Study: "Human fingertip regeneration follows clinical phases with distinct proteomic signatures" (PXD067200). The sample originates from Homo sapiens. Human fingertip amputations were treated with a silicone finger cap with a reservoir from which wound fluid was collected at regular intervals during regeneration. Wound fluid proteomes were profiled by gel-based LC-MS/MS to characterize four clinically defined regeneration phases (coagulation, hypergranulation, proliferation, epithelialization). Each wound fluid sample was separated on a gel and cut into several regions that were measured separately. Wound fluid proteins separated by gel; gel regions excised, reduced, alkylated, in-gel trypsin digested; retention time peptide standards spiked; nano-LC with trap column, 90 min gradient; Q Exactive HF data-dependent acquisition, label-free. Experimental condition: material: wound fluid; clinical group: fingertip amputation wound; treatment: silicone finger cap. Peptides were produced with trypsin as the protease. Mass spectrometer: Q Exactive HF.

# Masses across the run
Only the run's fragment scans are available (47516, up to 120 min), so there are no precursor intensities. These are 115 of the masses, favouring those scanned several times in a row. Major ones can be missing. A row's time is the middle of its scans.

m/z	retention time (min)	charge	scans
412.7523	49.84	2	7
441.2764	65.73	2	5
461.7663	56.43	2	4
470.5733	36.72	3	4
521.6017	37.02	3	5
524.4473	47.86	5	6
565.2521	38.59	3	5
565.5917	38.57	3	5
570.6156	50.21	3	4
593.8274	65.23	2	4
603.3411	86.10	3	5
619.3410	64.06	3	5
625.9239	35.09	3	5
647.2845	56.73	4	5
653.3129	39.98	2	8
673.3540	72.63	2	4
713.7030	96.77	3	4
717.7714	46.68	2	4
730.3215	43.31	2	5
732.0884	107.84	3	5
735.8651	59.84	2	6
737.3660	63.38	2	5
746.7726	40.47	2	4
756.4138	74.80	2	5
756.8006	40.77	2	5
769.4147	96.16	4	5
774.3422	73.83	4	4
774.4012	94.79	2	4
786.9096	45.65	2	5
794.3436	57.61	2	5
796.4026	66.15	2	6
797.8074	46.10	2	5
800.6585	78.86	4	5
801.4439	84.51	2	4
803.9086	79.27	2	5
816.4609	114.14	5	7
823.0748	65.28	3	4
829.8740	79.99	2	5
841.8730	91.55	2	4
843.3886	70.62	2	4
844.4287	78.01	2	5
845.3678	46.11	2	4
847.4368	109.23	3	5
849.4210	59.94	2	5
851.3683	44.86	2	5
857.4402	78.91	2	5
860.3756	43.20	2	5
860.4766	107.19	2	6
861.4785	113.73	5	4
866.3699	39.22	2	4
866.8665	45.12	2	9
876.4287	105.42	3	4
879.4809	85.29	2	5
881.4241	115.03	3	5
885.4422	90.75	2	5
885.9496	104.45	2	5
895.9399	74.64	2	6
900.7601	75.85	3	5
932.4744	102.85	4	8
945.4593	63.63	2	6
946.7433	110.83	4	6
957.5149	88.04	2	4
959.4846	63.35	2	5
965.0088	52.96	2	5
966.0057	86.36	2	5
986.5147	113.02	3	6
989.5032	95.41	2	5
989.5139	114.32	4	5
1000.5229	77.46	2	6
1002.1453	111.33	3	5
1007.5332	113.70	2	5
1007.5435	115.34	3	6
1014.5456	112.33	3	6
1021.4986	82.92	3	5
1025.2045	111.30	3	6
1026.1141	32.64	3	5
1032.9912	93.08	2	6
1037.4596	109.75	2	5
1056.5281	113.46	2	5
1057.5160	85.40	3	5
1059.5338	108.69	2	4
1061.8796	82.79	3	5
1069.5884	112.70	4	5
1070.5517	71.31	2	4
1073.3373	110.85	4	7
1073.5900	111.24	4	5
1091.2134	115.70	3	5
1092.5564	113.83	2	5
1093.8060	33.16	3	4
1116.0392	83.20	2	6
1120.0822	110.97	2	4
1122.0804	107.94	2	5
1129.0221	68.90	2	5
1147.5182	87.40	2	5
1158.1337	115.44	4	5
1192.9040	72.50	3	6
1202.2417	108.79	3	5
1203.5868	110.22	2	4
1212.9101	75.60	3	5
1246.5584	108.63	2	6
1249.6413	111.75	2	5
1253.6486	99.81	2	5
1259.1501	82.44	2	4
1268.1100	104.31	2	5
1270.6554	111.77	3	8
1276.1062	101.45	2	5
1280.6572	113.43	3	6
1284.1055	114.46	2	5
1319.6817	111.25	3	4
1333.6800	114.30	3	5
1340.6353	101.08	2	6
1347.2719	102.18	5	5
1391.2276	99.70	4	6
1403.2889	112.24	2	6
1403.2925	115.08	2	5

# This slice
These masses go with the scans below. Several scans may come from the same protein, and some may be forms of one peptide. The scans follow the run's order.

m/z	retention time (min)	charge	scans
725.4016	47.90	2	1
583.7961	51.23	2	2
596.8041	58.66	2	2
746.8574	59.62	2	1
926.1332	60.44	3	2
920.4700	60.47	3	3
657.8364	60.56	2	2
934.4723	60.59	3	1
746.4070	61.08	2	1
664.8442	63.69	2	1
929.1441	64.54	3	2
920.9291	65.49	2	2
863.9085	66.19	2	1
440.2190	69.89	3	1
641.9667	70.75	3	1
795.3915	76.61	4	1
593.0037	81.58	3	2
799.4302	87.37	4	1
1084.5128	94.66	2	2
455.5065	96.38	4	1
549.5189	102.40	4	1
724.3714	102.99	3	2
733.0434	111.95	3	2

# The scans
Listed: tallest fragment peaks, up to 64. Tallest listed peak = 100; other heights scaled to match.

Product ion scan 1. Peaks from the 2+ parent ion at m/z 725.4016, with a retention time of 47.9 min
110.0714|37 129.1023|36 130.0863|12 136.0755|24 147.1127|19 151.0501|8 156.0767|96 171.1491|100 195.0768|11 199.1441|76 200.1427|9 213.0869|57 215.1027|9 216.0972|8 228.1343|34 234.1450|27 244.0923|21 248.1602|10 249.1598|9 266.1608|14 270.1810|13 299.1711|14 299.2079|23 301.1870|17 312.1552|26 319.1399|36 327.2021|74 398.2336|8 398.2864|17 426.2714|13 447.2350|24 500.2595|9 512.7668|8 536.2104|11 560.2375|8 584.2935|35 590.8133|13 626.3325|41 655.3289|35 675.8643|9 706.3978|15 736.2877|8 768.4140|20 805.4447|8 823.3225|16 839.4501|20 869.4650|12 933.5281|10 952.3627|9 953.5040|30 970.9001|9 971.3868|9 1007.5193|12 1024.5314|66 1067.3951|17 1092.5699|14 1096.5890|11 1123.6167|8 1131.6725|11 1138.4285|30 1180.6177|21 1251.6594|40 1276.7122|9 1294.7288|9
Fragment matches:
110.0714 imm H
136.0755 imm Y
156.0767 y1
171.1491 a2
199.1441 b2
228.1343 internal VAG
266.1608 internal HK
270.1810 b3
299.1711 internal NAL
299.2079 a4
319.1399 y2
327.2021 b4
426.2714 b5
447.2350 y3
500.2595 internal AHKY
512.7668 y9(2+)
584.2935 y4
590.8133 y11(2+)
626.3325 y12(2+)
655.3289 y5
675.8643 y13(2+)
768.4140 y6
839.4501 y7
1024.5314 y9
1131.6725 b12
1180.6177 y11
1251.6594 y12
1276.7122 b13-H2O
1294.7288 b13
Potential peptides: {"VVAGVANALAHKYH": "99%"}
Source protein: Hemoglobin subunit beta (HBB, P68871) (or a close relative)

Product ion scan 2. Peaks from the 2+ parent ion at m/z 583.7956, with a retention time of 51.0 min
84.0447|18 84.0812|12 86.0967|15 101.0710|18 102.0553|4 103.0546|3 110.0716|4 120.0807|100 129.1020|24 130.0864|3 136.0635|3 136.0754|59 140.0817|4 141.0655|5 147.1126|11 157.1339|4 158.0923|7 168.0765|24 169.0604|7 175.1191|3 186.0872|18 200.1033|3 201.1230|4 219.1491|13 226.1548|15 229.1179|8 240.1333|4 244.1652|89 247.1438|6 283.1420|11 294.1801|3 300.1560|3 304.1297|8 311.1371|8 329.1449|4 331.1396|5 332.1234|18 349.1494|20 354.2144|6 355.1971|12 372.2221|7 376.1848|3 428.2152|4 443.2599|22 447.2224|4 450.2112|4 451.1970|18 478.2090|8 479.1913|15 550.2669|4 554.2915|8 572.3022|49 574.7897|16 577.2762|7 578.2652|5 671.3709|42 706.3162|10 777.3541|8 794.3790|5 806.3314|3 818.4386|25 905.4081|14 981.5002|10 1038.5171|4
Fragment matches:
84.0447 imm E-H2O
84.0812 imm K-NH3
101.0710 a1
102.0553 imm E
120.0807 imm F
129.1020 y1-H2O
130.0864 y1-NH3
136.0754 imm Y
147.1126 y1
158.0923 a2
168.0765 b2-H2O
169.0604 b2-NH3
186.0872 b2
200.1033 internal AQ
201.1230 internal VE-CO
219.1491 internal FV-CO
226.1548 y2-H2O
229.1179 internal VE
244.1652 y2
247.1438 internal FV
283.1420 internal YF-CO
300.1560 internal VEA
311.1371 internal YF
329.1449 internal EAQ
331.1396 b3-H2O
332.1234 b3-NH3
349.1494 b3
354.2144 y3-H2O
355.1971 y3-NH3
372.2221 y3
376.1848 internal FVE
428.2152 internal VEAQ
443.2599 y4
447.2224 internal FVEA
478.2090 b4-H2O
479.1913 b4-NH3
554.2915 y5-H2O
572.3022 y5
574.7897 p-H2O(2+)
577.2762 b5-H2O
578.2652 b5-NH3
671.3709 y6
706.3162 b6-H2O
777.3541 b7-H2O
818.4386 y7
905.4081 b8-H2O
981.5002 y8
1038.5171 y9
Potential peptides: {"QGYFVEAQPK": "99%"}
Source protein: Serum amyloid P-component (APCS, P02743)

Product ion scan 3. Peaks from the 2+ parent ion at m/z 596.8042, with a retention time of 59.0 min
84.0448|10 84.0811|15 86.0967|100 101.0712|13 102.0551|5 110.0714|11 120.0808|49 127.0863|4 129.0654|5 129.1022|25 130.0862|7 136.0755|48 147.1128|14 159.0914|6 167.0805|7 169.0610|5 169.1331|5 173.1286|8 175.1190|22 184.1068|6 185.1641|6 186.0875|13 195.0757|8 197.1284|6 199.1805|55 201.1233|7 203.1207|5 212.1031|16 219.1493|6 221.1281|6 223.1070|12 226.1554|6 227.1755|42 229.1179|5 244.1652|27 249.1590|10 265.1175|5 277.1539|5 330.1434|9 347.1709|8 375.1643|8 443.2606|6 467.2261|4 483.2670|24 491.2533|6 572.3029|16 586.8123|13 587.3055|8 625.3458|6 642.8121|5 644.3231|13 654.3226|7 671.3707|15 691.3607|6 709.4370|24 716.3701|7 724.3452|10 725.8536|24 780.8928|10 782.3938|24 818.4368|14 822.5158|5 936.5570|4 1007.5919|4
Relative to scan 2, this peptide measures about 26.02 Da heavier. The peaks in common include scan 2's y1, y2, y4, y5, y6 and y7. Shifted by that mass: that scan's b2 to 212.1031, b3 to 375.1643.
Fragment matches:
84.0448 imm E-H2O
84.0811 imm K-NH3
101.0712 imm Q
102.0551 imm E
120.0808 imm F
127.0863 a1
129.1022 y1-H2O
130.0862 y1-NH3
136.0755 imm Y
147.1128 y1
184.1068 a2
195.0757 b2-NH3
212.1031 b2
226.1554 y2-H2O
244.1652 y2
347.1709 a3
375.1643 b3
443.2606 y4
467.2261 internal GYFV
491.2533 y8(2+)
572.3029 y5
671.3707 y6
818.4368 y7
Potential peptides: {"[+26.0157]-QGYFVEAQPK": "75%"}
Source protein: Serum amyloid P-component (APCS, P02743), if the peptide is right

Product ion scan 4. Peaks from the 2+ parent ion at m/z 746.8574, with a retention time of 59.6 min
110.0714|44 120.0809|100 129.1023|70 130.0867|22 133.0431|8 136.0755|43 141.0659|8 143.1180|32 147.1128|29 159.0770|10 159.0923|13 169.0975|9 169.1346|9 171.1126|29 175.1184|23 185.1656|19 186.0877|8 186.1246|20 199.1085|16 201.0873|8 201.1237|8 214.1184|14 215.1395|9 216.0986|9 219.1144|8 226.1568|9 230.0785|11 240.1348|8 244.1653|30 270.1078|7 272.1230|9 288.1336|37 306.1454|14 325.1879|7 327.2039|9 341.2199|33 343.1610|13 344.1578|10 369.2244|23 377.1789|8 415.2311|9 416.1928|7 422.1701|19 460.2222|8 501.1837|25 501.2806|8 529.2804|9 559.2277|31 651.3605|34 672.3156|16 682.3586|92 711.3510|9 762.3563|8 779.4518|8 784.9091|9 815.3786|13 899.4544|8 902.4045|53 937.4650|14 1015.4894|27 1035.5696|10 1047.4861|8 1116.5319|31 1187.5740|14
Fragment matches:
110.0714 imm H
120.0809 imm F
129.1023 y1-H2O
130.0867 y1-NH3
133.0431 imm C(cam)
141.0659 b2-H2O
147.1128 y1
159.0770 b2
288.1336 b3-H2O
306.1454 b3
377.1789 b4
422.1701 y3
460.2222 b5-H2O
559.2277 y4
672.3156 y5
815.3786 y6
902.4045 y7
1015.4894 y8
1116.5319 y9
1187.5740 y10
Potential peptides: {"GTFATLSE[+14.0157]LHC[+57.0215]DK": "90%"}
Source protein: Hemoglobin subunit beta (HBB, P68871) (or a close relative)

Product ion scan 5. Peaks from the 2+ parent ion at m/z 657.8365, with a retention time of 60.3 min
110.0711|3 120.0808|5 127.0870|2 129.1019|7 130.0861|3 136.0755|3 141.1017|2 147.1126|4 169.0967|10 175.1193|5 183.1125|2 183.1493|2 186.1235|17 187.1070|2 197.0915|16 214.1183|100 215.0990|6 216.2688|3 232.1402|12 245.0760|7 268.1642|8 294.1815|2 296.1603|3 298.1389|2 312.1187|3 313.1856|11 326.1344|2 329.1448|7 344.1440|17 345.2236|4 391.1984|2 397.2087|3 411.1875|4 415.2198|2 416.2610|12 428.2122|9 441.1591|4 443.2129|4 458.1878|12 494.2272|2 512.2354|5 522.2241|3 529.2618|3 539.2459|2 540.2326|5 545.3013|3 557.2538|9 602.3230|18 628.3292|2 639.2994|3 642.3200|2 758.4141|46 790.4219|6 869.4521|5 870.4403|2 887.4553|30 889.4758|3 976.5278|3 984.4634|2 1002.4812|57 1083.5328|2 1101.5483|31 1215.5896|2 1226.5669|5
Fragment matches:
175.1193 y1
186.1235 a2
197.0915 b2-NH3
214.1183 b2
232.1402 y2
245.0760 internal DE
296.1603 b3-NH3
313.1856 b3
326.1344 internal VDE-H2O
329.1448 internal NVD
344.1440 internal VDE
345.2236 y3
411.1875 b4-NH3
416.2610 y4
428.2122 b4
443.2129 internal VDEV
458.1878 internal NVDE
529.2618 a5
539.2459 b5-H2O
540.2326 b5-NH3
545.3013 y5
557.2538 b5
602.3230 y6
639.2994 b6-NH3
642.3200 y7-NH3
758.4141 y8
869.4521 y9-H2O
887.4553 y9
984.4634 y10-H2O
1002.4812 y10
1083.5328 b11
1101.5483 y11
1215.5896 y12
Potential peptides: {"VNVDEVGGEALGR": "99%"}
Source protein: Hemoglobin subunit beta (HBB, P68871) (or a close relative)

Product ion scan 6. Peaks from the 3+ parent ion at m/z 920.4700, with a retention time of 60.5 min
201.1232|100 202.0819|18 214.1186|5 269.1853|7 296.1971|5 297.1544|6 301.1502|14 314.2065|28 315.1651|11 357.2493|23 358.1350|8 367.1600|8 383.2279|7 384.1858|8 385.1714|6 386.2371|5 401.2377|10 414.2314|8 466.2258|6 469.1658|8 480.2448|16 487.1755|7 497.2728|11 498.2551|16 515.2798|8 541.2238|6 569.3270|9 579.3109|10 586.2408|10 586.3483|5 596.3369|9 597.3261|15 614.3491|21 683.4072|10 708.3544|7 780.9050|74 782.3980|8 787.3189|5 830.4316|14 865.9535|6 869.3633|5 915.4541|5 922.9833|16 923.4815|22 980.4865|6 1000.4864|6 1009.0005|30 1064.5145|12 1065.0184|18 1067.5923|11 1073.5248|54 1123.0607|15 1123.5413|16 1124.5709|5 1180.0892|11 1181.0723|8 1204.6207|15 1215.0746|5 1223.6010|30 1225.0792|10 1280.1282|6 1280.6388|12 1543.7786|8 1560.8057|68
Fragment matches:
201.1232 b2
202.0819 internal SN
214.1186 internal NV
296.1971 b3-H2O
297.1544 internal LSN-H2O
301.1502 internal SNV
314.2065 b3
315.1651 internal LSN
357.2493 y3
358.1350 internal GDNA
383.2279 b4-H2O
401.2377 b4
414.2314 internal LSNV
497.2728 b5-H2O
498.2551 b5-NH3
515.2798 b5
569.3270 y5-NH3
586.3483 y5
596.3369 b6-H2O
597.3261 b6-NH3
614.3491 b6
683.4072 y6
780.9050 y13(2+)
782.3980 b8-H2O
830.4316 y14(2+)
865.9535 y15(2+)
922.9833 y16(2+)
923.4815 y16(2+) M+1
980.4865 y17(2+)
1000.4864 y18-NH3(2+)
1009.0005 y18(2+)
1064.5145 y19-H2O(2+)
1065.0184 y19-NH3(2+)
1067.5923 y9
1073.5248 y19(2+)
1123.0607 y20(2+)
1180.0892 y21(2+)
1215.0746 y22-NH3(2+)
1223.6010 y22(2+)
1280.1282 y23(2+)
1280.6388 y23(2+) M+1
1543.7786 y13-NH3
1560.8057 y13
Potential peptides: {"SLLSNVEGDNAVPMQHNNRPTQPLK": "99%"}
Source protein: Carbonic anhydrase 1 (CA1, P00915)

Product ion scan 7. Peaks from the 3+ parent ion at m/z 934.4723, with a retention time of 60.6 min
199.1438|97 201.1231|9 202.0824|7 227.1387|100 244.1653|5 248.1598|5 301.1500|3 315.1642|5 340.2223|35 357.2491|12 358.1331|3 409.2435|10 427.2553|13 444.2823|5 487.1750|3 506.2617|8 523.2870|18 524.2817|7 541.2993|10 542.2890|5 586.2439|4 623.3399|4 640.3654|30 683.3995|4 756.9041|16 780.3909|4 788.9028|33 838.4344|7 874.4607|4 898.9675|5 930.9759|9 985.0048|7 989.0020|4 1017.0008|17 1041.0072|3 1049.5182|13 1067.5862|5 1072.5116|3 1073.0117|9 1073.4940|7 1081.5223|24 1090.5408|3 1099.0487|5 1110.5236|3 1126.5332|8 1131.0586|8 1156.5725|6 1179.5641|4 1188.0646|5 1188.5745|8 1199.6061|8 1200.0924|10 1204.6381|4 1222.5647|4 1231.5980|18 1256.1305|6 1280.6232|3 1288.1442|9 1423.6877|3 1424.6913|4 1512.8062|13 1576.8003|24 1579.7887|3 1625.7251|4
Compared with scan 6, this peptide measures about 42.01 Da heavier. Recurring here: that scan's y3, y6 and y9.
Fragment matches:
199.1438 a2
201.1231 internal LS
202.0824 internal SN
227.1387 b2
301.1500 internal SNV
315.1642 internal LSN
340.2223 b3
357.2491 y3
358.1331 internal GDNA
409.2435 b4-H2O
427.2553 b4
523.2870 b5-H2O
541.2993 b5
623.3399 b6-NH3
640.3654 b6
683.3995 y6
756.9041 y13-CH4SO(2+)
780.3909 y13-NH3(2+)
788.9028 y13(2+)
838.4344 y14(2+)
930.9759 y16(2+)
985.0048 y18-CH4SO(2+)
1017.0008 y18(2+)
1049.5182 y19-CH4SO(2+)
1067.5862 y9
1072.5116 y19-H2O(2+)
1073.0117 y19-NH3(2+)
1081.5223 y19(2+)
1126.5332 b11
1131.0586 y20(2+)
1179.5641 y21-NH3(2+)
1188.0646 y21(2+)
1188.5745 y21(2+) M+1
1204.6381 y10
1231.5980 y22(2+)
1256.1305 y23-CH4SO(2+)
1288.1442 y23(2+)
1512.8062 y13-CH4SO
1576.8003 y13
Potential peptides: {"[+26.0157]-SLLSNVEGDNAVPM[+15.9949]QHNNRPTQPLK": "85%"}
Source protein: Carbonic anhydrase 1 (CA1, P00915)

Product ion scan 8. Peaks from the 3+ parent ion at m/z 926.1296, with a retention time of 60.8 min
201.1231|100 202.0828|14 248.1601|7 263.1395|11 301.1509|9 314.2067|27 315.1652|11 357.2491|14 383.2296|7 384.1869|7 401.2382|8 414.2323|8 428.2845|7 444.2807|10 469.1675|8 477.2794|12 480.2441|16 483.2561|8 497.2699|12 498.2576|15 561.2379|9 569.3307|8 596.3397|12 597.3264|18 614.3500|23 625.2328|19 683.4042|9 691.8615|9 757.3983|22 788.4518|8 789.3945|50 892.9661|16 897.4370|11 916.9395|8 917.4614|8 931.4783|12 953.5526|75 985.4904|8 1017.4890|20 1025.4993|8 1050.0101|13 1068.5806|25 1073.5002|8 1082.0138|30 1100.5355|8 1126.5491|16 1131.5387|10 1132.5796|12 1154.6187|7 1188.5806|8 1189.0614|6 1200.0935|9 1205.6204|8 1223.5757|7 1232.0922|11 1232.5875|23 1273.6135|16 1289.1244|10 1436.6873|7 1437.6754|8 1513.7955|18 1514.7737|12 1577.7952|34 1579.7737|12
Compared with scan 6, the neutral mass is about 16.98 Da heavier. Shared peaks include scan 6's b2, b3, b4, b6, y3 and y6. Moved by the same mass, divided by the ion's charge: that scan's y13 to 1577.7952, y13(2+) to 789.3945, y16(2+) to 931.4783, y18(2+) to 1017.4890, y19(2+) to 1082.0138.
Fragment matches:
201.1231 b2
202.0828 internal SN
301.1509 internal SNV
314.2067 b3
315.1652 internal LSN
357.2491 y3
383.2296 b4-H2O
401.2382 b4
414.2323 internal LSNV
477.2794 y8(2+)
497.2699 b5-H2O
498.2576 b5-NH3
569.3307 y5-NH3
596.3397 b6-H2O
597.3264 b6-NH3
614.3500 b6
683.4042 y6
757.3983 y13-CH4SO(2+)
789.3945 y13(2+)
897.4370 b9-H2O
931.4783 y16(2+)
953.5526 y8
985.4904 y18-CH4SO(2+)
1017.4890 y18(2+)
1050.0101 y19-CH4SO(2+)
1068.5806 y9
1073.5002 y19-NH3(2+)
1082.0138 y19(2+)
1100.5355 b11
1131.5387 y20(2+)
1188.5806 y21(2+)
1200.0935 y22-CH4SO(2+)
1205.6204 y10
1223.5757 y22-NH3(2+)
1232.0922 y22(2+)
1232.5875 y22(2+) M+1
1577.7952 y13
Potential peptides: {"SLLSNVEGDNAVPM[+15.9949]QHN[+0.9840]NRPTQPLK": "95%"}
Source protein: Carbonic anhydrase 1 (CA1, P00915)

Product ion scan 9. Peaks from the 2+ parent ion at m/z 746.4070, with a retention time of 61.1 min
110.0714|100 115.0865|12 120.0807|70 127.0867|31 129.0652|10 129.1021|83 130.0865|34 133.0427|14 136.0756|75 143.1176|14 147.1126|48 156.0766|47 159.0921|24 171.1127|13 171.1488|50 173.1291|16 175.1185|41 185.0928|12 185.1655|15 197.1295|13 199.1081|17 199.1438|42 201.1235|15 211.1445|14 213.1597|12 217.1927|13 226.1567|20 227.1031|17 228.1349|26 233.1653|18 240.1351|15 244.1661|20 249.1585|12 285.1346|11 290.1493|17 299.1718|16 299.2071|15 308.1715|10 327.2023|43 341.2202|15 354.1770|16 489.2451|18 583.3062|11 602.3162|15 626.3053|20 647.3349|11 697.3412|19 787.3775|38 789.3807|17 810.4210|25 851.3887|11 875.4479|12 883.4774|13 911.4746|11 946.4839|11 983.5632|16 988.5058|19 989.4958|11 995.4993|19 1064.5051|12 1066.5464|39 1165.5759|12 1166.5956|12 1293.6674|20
Relative to scan 1, the neutral mass is about 42.01 Da heavier. The peaks in common include that scan's b2, b4 and y1. Moved by the same mass: that scan's y3 to 489.2451, y4 to 626.3053, y5 to 697.3412, y6 to 810.4210, y9 to 1066.5464.
Fragment matches:
110.0714 imm H
136.0756 imm Y
143.1176 imm K(ac)
156.0766 y1
171.1488 a2
199.1438 b2
228.1349 internal VAG
299.1718 internal NAL
299.2071 a4
327.2023 b4
489.2451 y3
583.3062 y10(2+)
626.3053 y4
647.3349 y12(2+)
697.3412 y5
810.4210 y6
995.4993 y8
1066.5464 y9
1293.6674 y12
Potential peptides: {"VVAGVANALAHK[+42.0106]YH": "90%"}
Source protein: Hemoglobin subunit beta (HBB, P68871) (or a close relative)

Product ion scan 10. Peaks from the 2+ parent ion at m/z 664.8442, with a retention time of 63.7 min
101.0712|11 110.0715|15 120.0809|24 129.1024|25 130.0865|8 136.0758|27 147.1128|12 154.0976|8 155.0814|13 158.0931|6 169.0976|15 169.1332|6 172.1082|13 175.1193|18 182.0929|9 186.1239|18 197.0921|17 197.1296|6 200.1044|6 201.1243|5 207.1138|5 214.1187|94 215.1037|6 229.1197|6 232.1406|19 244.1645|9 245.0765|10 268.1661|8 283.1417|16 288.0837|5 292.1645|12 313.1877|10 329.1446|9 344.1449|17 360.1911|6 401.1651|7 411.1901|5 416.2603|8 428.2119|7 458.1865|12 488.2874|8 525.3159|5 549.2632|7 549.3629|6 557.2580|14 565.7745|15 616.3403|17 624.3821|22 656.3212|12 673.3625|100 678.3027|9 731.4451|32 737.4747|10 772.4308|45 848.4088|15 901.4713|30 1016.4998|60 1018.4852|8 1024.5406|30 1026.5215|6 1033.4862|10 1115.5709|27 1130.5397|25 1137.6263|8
Relative to scan 5, this peptide measures about 14.02 Da heavier. Recurring here: scan 5's b2, b3, b4, b5, y1, y2 and y4. Shifted by that mass: scan 5's y6 to 616.3403, y8 to 772.4308, y9 to 901.4713, y10 to 1016.4998, y11 to 1115.5709.
Fragment matches:
158.0931 y1-NH3
175.1193 y1
186.1239 a2
197.0921 b2-NH3
201.1243 internal EV-CO
214.1187 b2
215.1037 internal VD
229.1197 internal EV
232.1406 y2
245.0765 internal DE
313.1877 b3
329.1446 internal NVD
344.1449 internal VDE
401.1651 internal DEVG
411.1901 b4-NH3
416.2603 y4
428.2119 b4
458.1865 internal NVDE
557.2580 b5
616.3403 y6
656.3212 b6
673.3625 y7
772.4308 y8
901.4713 y9
1016.4998 y10
1115.5709 y11
Potential peptides: {"VNVDEVGGE[+14.0157]ALGR": "85%"}
Source protein: Hemoglobin subunit beta (HBB, P68871) (or a close relative)

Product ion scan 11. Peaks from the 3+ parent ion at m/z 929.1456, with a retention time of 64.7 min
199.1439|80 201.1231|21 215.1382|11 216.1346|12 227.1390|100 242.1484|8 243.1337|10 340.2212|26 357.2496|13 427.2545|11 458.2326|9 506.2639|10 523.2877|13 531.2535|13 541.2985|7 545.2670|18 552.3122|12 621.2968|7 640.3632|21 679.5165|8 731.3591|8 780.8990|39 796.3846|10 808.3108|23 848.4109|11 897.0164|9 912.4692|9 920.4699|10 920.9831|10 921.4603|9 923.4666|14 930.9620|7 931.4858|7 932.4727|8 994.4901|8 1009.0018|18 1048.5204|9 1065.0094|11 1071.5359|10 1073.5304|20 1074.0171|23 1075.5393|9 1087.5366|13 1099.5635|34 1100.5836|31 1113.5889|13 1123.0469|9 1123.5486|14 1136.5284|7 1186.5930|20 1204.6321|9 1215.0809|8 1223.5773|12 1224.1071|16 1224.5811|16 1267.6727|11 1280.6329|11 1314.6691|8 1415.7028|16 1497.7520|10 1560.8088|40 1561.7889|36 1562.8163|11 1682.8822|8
Fragment matches:
199.1439 a2
201.1231 internal LS
227.1390 b2
340.2212 b3
357.2496 y3
427.2545 b4
523.2877 b5-H2O
541.2985 b5
640.3632 b6
780.8990 y13(2+)
923.4666 p-NH3(3+)
1009.0018 y18(2+)
1065.0094 y19-NH3(2+)
1073.5304 y19(2+)
1123.0469 y20(2+)
1123.5486 y20(2+) M+1
1204.6321 y10
1215.0809 b22(2+)
1223.5773 y22(2+)
1560.8088 y13
Potential peptides: {"[+26.0157]-SLLSNVEGDNAVPMQHNNRPTQPLK": "35%"}
Source protein: Carbonic anhydrase 1 (CA1, P00915), if the peptide is right

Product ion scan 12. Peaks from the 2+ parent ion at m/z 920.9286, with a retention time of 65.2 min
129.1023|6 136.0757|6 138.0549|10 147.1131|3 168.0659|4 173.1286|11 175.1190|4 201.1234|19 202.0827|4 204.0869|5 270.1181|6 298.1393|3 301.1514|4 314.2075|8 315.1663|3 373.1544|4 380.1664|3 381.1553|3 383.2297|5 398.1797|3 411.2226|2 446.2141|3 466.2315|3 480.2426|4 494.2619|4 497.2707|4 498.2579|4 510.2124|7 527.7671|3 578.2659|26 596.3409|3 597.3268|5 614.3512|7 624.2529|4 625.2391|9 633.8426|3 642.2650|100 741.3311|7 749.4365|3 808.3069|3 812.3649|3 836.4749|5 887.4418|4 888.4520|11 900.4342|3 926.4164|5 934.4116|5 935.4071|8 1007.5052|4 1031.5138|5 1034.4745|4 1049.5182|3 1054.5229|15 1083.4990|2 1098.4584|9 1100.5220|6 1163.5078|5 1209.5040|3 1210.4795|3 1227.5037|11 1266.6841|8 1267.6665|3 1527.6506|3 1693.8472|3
Compared with scan 6, this peptide measures about 918.55 Da lighter. The peaks in common include scan 6's b2, b3 and b6. Shifted by that mass: scan 6's y13 to 642.2650 (y5 here).
Fragment matches:
173.1286 a2
201.1234 b2
202.0827 internal SN
270.1181 y2
301.1514 internal SNV
314.2075 b3
315.1663 internal LSN
373.1544 internal PM[+15.9949]Q
380.1664 y3-H2O
381.1553 y3-NH3
383.2297 b4-H2O
398.1797 y3
497.2707 b5-H2O
498.2579 b5-NH3
510.2124 internal PM[+15.9949]QH
578.2659 y5-CH4SO
596.3409 b6-H2O
597.3268 b6-NH3
614.3512 b6
625.2391 y5-NH3
642.2650 y5
741.3311 y6
812.3649 y7
926.4164 y8
1083.4990 b11-NH3
1098.4584 y10
1100.5220 b11
1163.5078 y11-CH4SO
1209.5040 y11-H2O
1210.4795 y11-NH3
1227.5037 y11
1527.6506 y14
Potential peptides: {"SLLSNVEGDNAVPM[+15.9949]QHN": "90%", "SLLSNVEGDNAVP[+15.9949]MQHN": "5%"}
Positional isomers that this scan does not fully resolve.
Source protein: Carbonic anhydrase 1 (CA1, P00915)

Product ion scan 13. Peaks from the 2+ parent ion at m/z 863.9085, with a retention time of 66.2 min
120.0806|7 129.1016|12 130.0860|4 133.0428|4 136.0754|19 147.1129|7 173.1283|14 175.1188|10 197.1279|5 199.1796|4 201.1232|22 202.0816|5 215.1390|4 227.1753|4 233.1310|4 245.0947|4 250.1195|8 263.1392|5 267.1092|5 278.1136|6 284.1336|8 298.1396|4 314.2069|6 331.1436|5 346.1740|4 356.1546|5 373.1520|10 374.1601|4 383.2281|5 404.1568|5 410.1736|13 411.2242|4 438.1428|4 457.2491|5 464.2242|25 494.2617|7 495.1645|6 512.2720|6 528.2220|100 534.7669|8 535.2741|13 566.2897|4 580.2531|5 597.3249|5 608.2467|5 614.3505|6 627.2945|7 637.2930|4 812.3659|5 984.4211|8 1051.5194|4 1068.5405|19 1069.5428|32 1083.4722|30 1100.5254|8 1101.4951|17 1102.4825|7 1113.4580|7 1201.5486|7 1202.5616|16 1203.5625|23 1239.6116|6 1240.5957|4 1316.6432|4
Compared with scan 12, the neutral mass is about 114.04 Da lighter. The peaks in common include that scan's b2, b3, b6 and b11. Moved by the same mass: that scan's y3 to 284.1336 (y2 here), y5 to 528.2220 (y4 here), y6 to 627.2945 (y5 here), y8 to 812.3659 (y7 here), y10 to 984.4211 (y9 here).
Fragment matches:
173.1283 a2
201.1232 b2
267.1092 y2-NH3
284.1336 y2
314.2069 b3
373.1520 internal PM[+15.9949]Q
383.2281 b4-H2O
464.2242 y4-CH4SO
528.2220 y4
597.3249 b6-NH3
614.3505 b6
627.2945 y5
812.3659 y7
984.4211 y9
1100.5254 b11
1113.4580 y10
Potential peptides: {"SLLSNVEGDNAVPM[+15.9949]QH": "95%"}
Source protein: Carbonic anhydrase 1 (CA1, P00915)

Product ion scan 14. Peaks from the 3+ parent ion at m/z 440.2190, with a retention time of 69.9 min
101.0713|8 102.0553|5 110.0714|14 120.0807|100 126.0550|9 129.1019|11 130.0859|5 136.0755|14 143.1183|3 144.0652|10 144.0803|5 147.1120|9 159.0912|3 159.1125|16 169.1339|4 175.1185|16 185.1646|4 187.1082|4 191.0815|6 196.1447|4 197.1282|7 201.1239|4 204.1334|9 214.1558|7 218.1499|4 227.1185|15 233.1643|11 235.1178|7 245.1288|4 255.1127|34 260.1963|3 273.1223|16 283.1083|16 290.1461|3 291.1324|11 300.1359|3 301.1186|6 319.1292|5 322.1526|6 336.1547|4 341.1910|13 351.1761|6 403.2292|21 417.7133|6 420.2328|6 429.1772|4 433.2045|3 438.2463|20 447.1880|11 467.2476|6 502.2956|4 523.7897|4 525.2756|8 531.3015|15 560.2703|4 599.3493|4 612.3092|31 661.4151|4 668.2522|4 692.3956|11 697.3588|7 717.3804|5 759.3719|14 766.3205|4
Fragment matches:
101.0713 imm Q
102.0553 imm E
110.0714 imm H
120.0807 imm F
129.1019 y1-H2O
130.0859 y1-NH3
144.0652 a1
147.1120 y1
187.1082 y2-NH3
204.1334 y2
235.1178 internal PH
291.1324 a2
301.1186 b2-H2O
319.1292 b2
322.1526 internal SPH
341.1910 y3
420.2328 y4-H2O
429.1772 b3-H2O
438.2463 y4
447.1880 b3
525.2756 y5
560.2703 b4
612.3092 y6
759.3719 y7
Potential peptides: {"[+42.0106]-EFQLFSSPHGK": "80%"}
Source protein: Serotransferrin (TF, P02787), if the peptide is right

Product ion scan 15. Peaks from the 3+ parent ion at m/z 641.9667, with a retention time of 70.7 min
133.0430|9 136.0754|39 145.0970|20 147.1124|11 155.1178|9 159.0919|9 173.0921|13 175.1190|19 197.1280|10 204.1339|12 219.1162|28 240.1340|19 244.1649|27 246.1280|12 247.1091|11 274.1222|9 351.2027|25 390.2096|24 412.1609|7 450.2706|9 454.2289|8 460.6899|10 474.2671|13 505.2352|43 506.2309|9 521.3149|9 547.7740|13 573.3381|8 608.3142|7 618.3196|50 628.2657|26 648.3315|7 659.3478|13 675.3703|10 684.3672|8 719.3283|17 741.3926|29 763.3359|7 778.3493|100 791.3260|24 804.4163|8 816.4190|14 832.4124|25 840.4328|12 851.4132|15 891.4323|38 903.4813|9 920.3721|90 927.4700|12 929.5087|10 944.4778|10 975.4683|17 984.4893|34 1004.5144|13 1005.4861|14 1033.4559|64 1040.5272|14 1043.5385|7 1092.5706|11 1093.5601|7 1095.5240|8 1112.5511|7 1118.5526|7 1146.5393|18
Fragment matches:
133.0430 imm C(cam)
136.0754 imm Y
175.1190 y1
246.1280 internal LC[+57.0215]-CO
274.1222 internal LC[+57.0215]
390.2096 y3
460.6899 b7(2+)
505.2352 y4
618.3196 y5
628.2657 b5
763.3359 a6
778.3493 y6
791.3260 b6
891.4323 y7
920.3721 b7
1004.5144 y8
1033.4559 b8
1146.5393 b9
Potential peptides: {"[+42.0106]-ADRDQYELLC[+57.0215]LDNTR": "50%"}
Source protein: Serotransferrin (TF, P02787), if the peptide is right

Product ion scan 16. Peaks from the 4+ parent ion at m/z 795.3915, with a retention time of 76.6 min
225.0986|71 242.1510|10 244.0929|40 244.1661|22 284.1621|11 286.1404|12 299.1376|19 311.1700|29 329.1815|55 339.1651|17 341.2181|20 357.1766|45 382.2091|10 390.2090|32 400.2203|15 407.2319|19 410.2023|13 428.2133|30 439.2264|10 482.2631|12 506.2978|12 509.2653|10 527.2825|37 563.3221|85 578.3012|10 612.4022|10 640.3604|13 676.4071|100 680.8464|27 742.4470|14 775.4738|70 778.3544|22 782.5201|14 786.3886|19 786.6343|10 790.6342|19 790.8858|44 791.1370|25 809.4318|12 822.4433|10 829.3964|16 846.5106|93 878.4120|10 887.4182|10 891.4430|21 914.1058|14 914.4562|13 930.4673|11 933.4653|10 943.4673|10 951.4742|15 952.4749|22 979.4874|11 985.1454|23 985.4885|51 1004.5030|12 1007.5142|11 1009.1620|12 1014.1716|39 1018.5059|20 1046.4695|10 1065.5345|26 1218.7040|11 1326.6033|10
Fragment matches: none
Potential peptides: not identified

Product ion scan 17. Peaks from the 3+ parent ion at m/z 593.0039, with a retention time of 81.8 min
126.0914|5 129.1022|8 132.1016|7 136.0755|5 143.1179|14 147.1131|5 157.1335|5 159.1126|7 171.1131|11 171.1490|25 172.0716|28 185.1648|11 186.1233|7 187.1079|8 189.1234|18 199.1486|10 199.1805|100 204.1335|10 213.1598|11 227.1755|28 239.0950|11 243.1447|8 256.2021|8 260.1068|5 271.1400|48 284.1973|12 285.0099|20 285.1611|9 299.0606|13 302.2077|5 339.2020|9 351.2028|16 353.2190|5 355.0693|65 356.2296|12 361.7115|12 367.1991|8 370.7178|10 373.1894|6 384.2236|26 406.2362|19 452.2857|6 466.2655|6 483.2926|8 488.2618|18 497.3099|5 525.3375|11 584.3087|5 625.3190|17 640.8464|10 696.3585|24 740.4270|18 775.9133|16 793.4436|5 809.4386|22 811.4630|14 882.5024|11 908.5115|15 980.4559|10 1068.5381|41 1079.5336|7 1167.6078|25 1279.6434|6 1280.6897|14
Fragment matches:
129.1022 y1-H2O
143.1179 internal LG-CO
147.1131 y1
171.1131 internal LG
172.0716 internal GN
185.1648 internal VL-CO
186.1233 y2-H2O
187.1079 y2-NH3
199.1805 a2
204.1335 y2
213.1598 internal VL
227.1755 b2
256.2021 a3
260.1068 internal VC[+57.0215]
271.1400 internal GNV
284.1973 b3
351.2028 y3
373.1894 internal LVC[+57.0215]
384.2236 internal LGNV
488.2618 y4
497.3099 b5
584.3087 y10(2+)
625.3190 y5
640.8464 y11(2+)
696.3585 y6
775.9133 y14(2+)
809.4386 y7
908.5115 y8
1068.5381 y9
1167.6078 y10
1280.6897 y11
Potential peptides: {"LLGNVLVC[+57.0215]VLAHHFGK": "99%"}
Source protein: Hemoglobin subunit beta (HBB, P68871) (or a close relative)

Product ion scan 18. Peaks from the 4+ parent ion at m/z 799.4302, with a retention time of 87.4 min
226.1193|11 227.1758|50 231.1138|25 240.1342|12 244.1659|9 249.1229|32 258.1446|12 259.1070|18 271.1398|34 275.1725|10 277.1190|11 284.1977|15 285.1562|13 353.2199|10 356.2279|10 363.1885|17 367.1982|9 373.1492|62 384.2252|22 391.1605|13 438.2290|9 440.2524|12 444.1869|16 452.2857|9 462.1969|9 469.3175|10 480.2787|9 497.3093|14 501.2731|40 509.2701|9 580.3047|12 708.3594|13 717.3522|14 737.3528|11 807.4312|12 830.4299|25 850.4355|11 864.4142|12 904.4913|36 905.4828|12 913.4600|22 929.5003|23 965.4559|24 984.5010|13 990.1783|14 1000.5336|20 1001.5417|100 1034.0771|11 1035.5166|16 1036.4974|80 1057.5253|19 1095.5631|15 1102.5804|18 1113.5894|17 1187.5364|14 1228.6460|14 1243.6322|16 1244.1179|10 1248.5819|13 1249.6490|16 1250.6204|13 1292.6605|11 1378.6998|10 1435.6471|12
Against scan 17, the neutral mass is about 1417.70 Da heavier. The peaks in common include that scan's b2, b3 and b5.
Fragment matches:
227.1758 b2
258.1446 y2-NH3
271.1398 internal GNV
275.1725 y2
284.1977 b3
285.1562 internal LGN
384.2252 internal LGNV
438.2290 y3
480.2787 b5-NH3
497.3093 b5
501.2731 y9(2+)
509.2701 y4
580.3047 y5
708.3594 y6
807.4312 y7
904.4913 y8
984.5010 y9-NH3
990.1783 y26(3+)
1001.5417 y9
1057.5253 y18(2+)
1102.5804 y10
1243.6322 y21(2+)
1249.6490 y11
1378.6998 y12
Potential peptides: {"LLGNVLVC[+57.0215]VLAHHFGK[+58.0055]EFTPPVQAAYQK": "65%"}
Source protein: Hemoglobin subunit beta (HBB, P68871) (or a close relative), if the peptide is right

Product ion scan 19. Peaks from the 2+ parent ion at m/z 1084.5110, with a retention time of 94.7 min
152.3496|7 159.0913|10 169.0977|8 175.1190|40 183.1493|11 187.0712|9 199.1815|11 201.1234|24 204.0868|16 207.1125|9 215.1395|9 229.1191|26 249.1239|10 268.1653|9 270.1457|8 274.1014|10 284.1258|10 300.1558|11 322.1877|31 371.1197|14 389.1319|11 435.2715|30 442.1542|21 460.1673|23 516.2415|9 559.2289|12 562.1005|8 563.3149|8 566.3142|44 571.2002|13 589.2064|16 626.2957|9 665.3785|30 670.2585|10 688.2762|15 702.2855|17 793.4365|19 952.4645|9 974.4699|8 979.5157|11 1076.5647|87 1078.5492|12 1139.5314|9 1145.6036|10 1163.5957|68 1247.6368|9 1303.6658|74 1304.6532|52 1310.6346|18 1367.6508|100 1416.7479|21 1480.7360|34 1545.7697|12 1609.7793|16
Fragment matches:
159.0913 imm W
175.1190 y1
187.0712 internal EG
201.1234 a2
229.1191 b2
274.1014 internal EGS
300.1558 internal EIG
322.1877 y2
389.1319 internal EGSD
435.2715 y3
559.2289 b6
566.3142 y4
665.3785 y5
670.2585 b7-H2O
688.2762 b7
793.4365 y6
979.5157 y7
1076.5647 y8
1145.6036 y9-H2O
1163.5957 y9
1303.6658 y11-CH4SO
1310.6346 y10
1367.6508 y11
1416.7479 y12-CH4SO
1480.7360 y12
1609.7793 y13
Potential peptides: {"VEGSDAEIGM[+15.9949]SPWQVMLFR": "99%"}
Source protein: Prothrombin (F2, P00734)

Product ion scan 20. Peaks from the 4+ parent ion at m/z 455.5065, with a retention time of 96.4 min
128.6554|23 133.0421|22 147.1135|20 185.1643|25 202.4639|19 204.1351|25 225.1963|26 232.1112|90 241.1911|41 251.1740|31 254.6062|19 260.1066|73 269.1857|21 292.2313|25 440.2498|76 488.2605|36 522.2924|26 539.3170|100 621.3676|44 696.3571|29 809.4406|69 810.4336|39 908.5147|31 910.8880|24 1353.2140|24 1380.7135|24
Against scan 17, this peptide measures about 42.01 Da heavier. Shared peaks include that scan's y1, y2, y4, y6, y7 and y8. Moved by the same mass: that scan's b2 to 269.1857, b5 to 539.3170.
Fragment matches:
133.0421 imm C(cam)
147.1135 y1
204.1351 y2
232.1112 internal VC[+57.0215]-CO
241.1911 a2
251.1740 b2-H2O
260.1066 internal VC[+57.0215]
269.1857 b2
440.2498 b4
488.2605 y4
522.2924 b5-NH3
539.3170 b5
696.3571 y6
809.4406 y7
908.5147 y8
Potential peptides: {"[+42.0106]-LLGNVLVC[+57.0215]VLAHHFGK": "85%"}
Source protein: Hemoglobin subunit beta (HBB, P68871) (or a close relative)

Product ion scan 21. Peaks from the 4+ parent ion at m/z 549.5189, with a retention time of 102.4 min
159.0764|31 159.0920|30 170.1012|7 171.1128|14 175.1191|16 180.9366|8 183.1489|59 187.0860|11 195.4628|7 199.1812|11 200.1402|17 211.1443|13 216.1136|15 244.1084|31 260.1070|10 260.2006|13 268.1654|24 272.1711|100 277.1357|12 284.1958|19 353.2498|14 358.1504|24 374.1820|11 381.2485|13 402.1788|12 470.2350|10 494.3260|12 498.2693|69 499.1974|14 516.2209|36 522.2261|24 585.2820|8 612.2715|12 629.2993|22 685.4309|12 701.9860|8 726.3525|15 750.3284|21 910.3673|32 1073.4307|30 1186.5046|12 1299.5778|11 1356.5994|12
Fragment matches:
159.0764 b2
159.0920 imm W
171.1128 internal IG
175.1191 y1
183.1489 internal IP-CO
211.1443 internal IP
216.1136 internal GW-CO
244.1084 internal GW
268.1654 internal PIG
272.1711 y2
284.1958 internal IGL
358.1504 internal GWN
374.1820 a4
381.2485 internal IPIG
402.1788 b4
498.2693 y4
499.1974 b5-NH3
516.2209 b5
612.2715 b6-NH3
629.2993 b6
726.3525 b7
750.3284 y6
910.3673 y7
1073.4307 y8
1186.5046 y9
1299.5778 y10
1356.5994 y11
Potential peptides: {"SAGWNIPIGLLYC[+57.0215]DLPEPR, carrying an aluminium ion in place of three protons (+23.958 Da) at an undetermined site": "90%"}
Source protein: Serotransferrin (TF, P02787)

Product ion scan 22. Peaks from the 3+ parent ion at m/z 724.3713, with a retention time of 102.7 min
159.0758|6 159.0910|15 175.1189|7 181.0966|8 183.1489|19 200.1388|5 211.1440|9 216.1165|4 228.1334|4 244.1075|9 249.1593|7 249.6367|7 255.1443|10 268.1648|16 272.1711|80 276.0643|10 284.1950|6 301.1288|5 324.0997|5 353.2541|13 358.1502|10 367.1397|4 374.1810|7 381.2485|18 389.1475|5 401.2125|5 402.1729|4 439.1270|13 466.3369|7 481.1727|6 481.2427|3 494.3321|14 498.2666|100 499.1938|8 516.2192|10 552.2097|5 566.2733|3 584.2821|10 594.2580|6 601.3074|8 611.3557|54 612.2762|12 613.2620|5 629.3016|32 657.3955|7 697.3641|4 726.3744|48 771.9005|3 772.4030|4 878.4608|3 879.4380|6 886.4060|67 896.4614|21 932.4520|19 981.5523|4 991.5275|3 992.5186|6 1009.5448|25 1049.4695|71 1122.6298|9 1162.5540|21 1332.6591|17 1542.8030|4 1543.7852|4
Against scan 21, this peptide measures about 23.95 Da lighter. Recurring here: that scan's b2, b4, b5, b6, y1, y2 and y4. Moved by the same mass: that scan's y6 to 726.3744, y7 to 886.4060, y8 to 1049.4695, y9 to 1162.5540, y11 to 1332.6591.
Fragment matches:
159.0758 b2
159.0910 imm W
175.1189 y1
183.1489 internal IP-CO
200.1388 internal NI-CO
211.1440 internal IP
228.1334 internal NI
244.1075 internal GW
249.6367 y4(2+)
255.1443 y2-NH3
268.1648 internal PIG
272.1711 y2
276.0643 internal C[+57.0215]D
284.1950 internal IGL
301.1288 internal WN
324.0997 internal YC[+57.0215]
358.1502 internal GWN
374.1810 a4
381.2485 internal IPIG
389.1475 internal C[+57.0215]DL
401.2125 y3
402.1729 b4
439.1270 internal YC[+57.0215]D
481.2427 y4-NH3
494.3321 internal PIGLL
498.2666 y4
499.1938 b5-NH3
516.2192 b5
552.2097 internal LYC[+57.0215]D
601.3074 a6
611.3557 y5
612.2762 b6-NH3
629.3016 b6
657.3955 internal PIGLLY
726.3744 y6
771.9005 y13(2+)
772.4030 y13(2+) M+1
879.4380 b9-NH3
886.4060 y7
896.4614 b9
981.5523 a10
991.5275 b10-H2O
992.5186 b10-NH3
1009.5448 b10
1049.4695 y8
1122.6298 b11
1162.5540 y9
1332.6591 y11
1542.8030 y13
Potential peptides: {"SAGWNIPIGLLYC[+57.0215]DLPEPR": "99%"}
Source protein: Serotransferrin (TF, P02787)

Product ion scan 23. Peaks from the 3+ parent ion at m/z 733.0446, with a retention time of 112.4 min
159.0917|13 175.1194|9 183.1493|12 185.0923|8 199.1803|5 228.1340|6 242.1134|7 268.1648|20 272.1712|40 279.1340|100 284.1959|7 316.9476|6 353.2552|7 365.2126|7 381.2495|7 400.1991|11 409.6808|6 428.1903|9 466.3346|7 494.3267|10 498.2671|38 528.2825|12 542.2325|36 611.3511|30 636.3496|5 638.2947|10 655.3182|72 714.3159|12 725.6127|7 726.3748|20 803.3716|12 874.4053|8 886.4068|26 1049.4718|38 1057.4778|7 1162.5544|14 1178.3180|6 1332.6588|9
Compared with scan 22, this peptide measures about 26.02 Da heavier. Shared peaks include scan 22's y2, y4, y5, y6, y7, y8, y9 and y11. Shifted by that mass: scan 22's b2 to 185.0923, b4 to 428.1903, b5 to 542.2325, b6 to 655.3182.
Fragment matches:
159.0917 imm W
175.1194 y1
185.0923 b2
228.1340 internal NI
242.1134 b3
268.1648 internal PIG
272.1712 y2
284.1959 internal IGL
381.2495 internal IPIG
400.1991 a4
428.1903 b4
498.2671 y4
542.2325 b5
611.3511 y5
638.2947 b6-NH3
655.3182 b6
726.3748 y6
886.4068 y7
1049.4718 y8
1162.5544 y9
1332.6588 y11
Potential peptides: {"[+26.0157]-SAGWNIPIGLLYC[+57.0215]DLPEPR": "85%"}
Source protein: Serotransferrin (TF, P02787)

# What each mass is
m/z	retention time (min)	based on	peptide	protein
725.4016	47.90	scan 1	VVAGVANALAHKYH	HBB (or a close relative)
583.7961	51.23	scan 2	QGYFVEAQPK	APCS
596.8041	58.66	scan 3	[+26.0157]-QGYFVEAQPK (uncertain)	APCS, if the peptide is right
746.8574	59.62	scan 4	GTFATLSE[+14.0157]LHC[+57.0215]DK	HBB (or a close relative)
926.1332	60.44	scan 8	SLLSNVEGDNAVPM[+15.9949]QHN[+0.9840]NRPTQPLK	CA1
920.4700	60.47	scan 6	SLLSNVEGDNAVPMQHNNRPTQPLK	CA1
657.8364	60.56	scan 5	VNVDEVGGEALGR	HBB (or a close relative)
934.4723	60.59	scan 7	[+26.0157]-SLLSNVEGDNAVPM[+15.9949]QHNNRPTQPLK	CA1
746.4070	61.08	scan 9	VVAGVANALAHK[+42.0106]YH	HBB (or a close relative)
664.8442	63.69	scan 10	VNVDEVGGE[+14.0157]ALGR	HBB (or a close relative)
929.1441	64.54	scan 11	[+26.0157]-SLLSNVEGDNAVPMQHNNRPTQPLK (only a guess)	CA1, if the peptide is right
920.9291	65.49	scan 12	SLLSNVEGDNAVPM[+15.9949]QHN (site uncertain)	CA1
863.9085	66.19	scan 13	SLLSNVEGDNAVPM[+15.9949]QH	CA1
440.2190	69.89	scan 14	[+42.0106]-EFQLFSSPHGK (uncertain)	TF, if the peptide is right
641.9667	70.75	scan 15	[+42.0106]-ADRDQYELLC[+57.0215]LDNTR (uncertain)	TF, if the peptide is right
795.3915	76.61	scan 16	not assigned	-
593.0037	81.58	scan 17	LLGNVLVC[+57.0215]VLAHHFGK	HBB (or a close relative)
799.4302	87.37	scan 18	LLGNVLVC[+57.0215]VLAHHFGK[+58.0055]EFTPPVQAAYQK (uncertain)	HBB (or a close relative), if the peptide is right
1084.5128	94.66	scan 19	VEGSDAEIGM[+15.9949]SPWQVMLFR	F2
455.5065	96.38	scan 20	[+42.0106]-LLGNVLVC[+57.0215]VLAHHFGK	HBB (or a close relative)
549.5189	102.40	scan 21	SAGWNIPIGLLYC[+57.0215]DLPEPR, carrying an aluminium ion in place of three protons (+23.958 Da) at an undetermined site	TF
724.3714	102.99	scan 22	SAGWNIPIGLLYC[+57.0215]DLPEPR	TF
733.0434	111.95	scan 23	[+26.0157]-SAGWNIPIGLLYC[+57.0215]DLPEPR	TF

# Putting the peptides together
- Scans 1, 4, 5, 9, 10, 17 and 20: 4 peptides of Hemoglobin subunit beta (HBB, P68871). These scans cover residues 19-31, 84-96, 106-121 and 134-147 of its 147 residues. 1 of the peptides could also come from a close relative. Scan 18 may belong here too.
- Scans 6, 7, 8, 12 and 13: 3 peptides of Carbonic anhydrase 1 (CA1, P00915). These scans cover residues 229-253 of its 261 residues. Scan 11 may belong here too.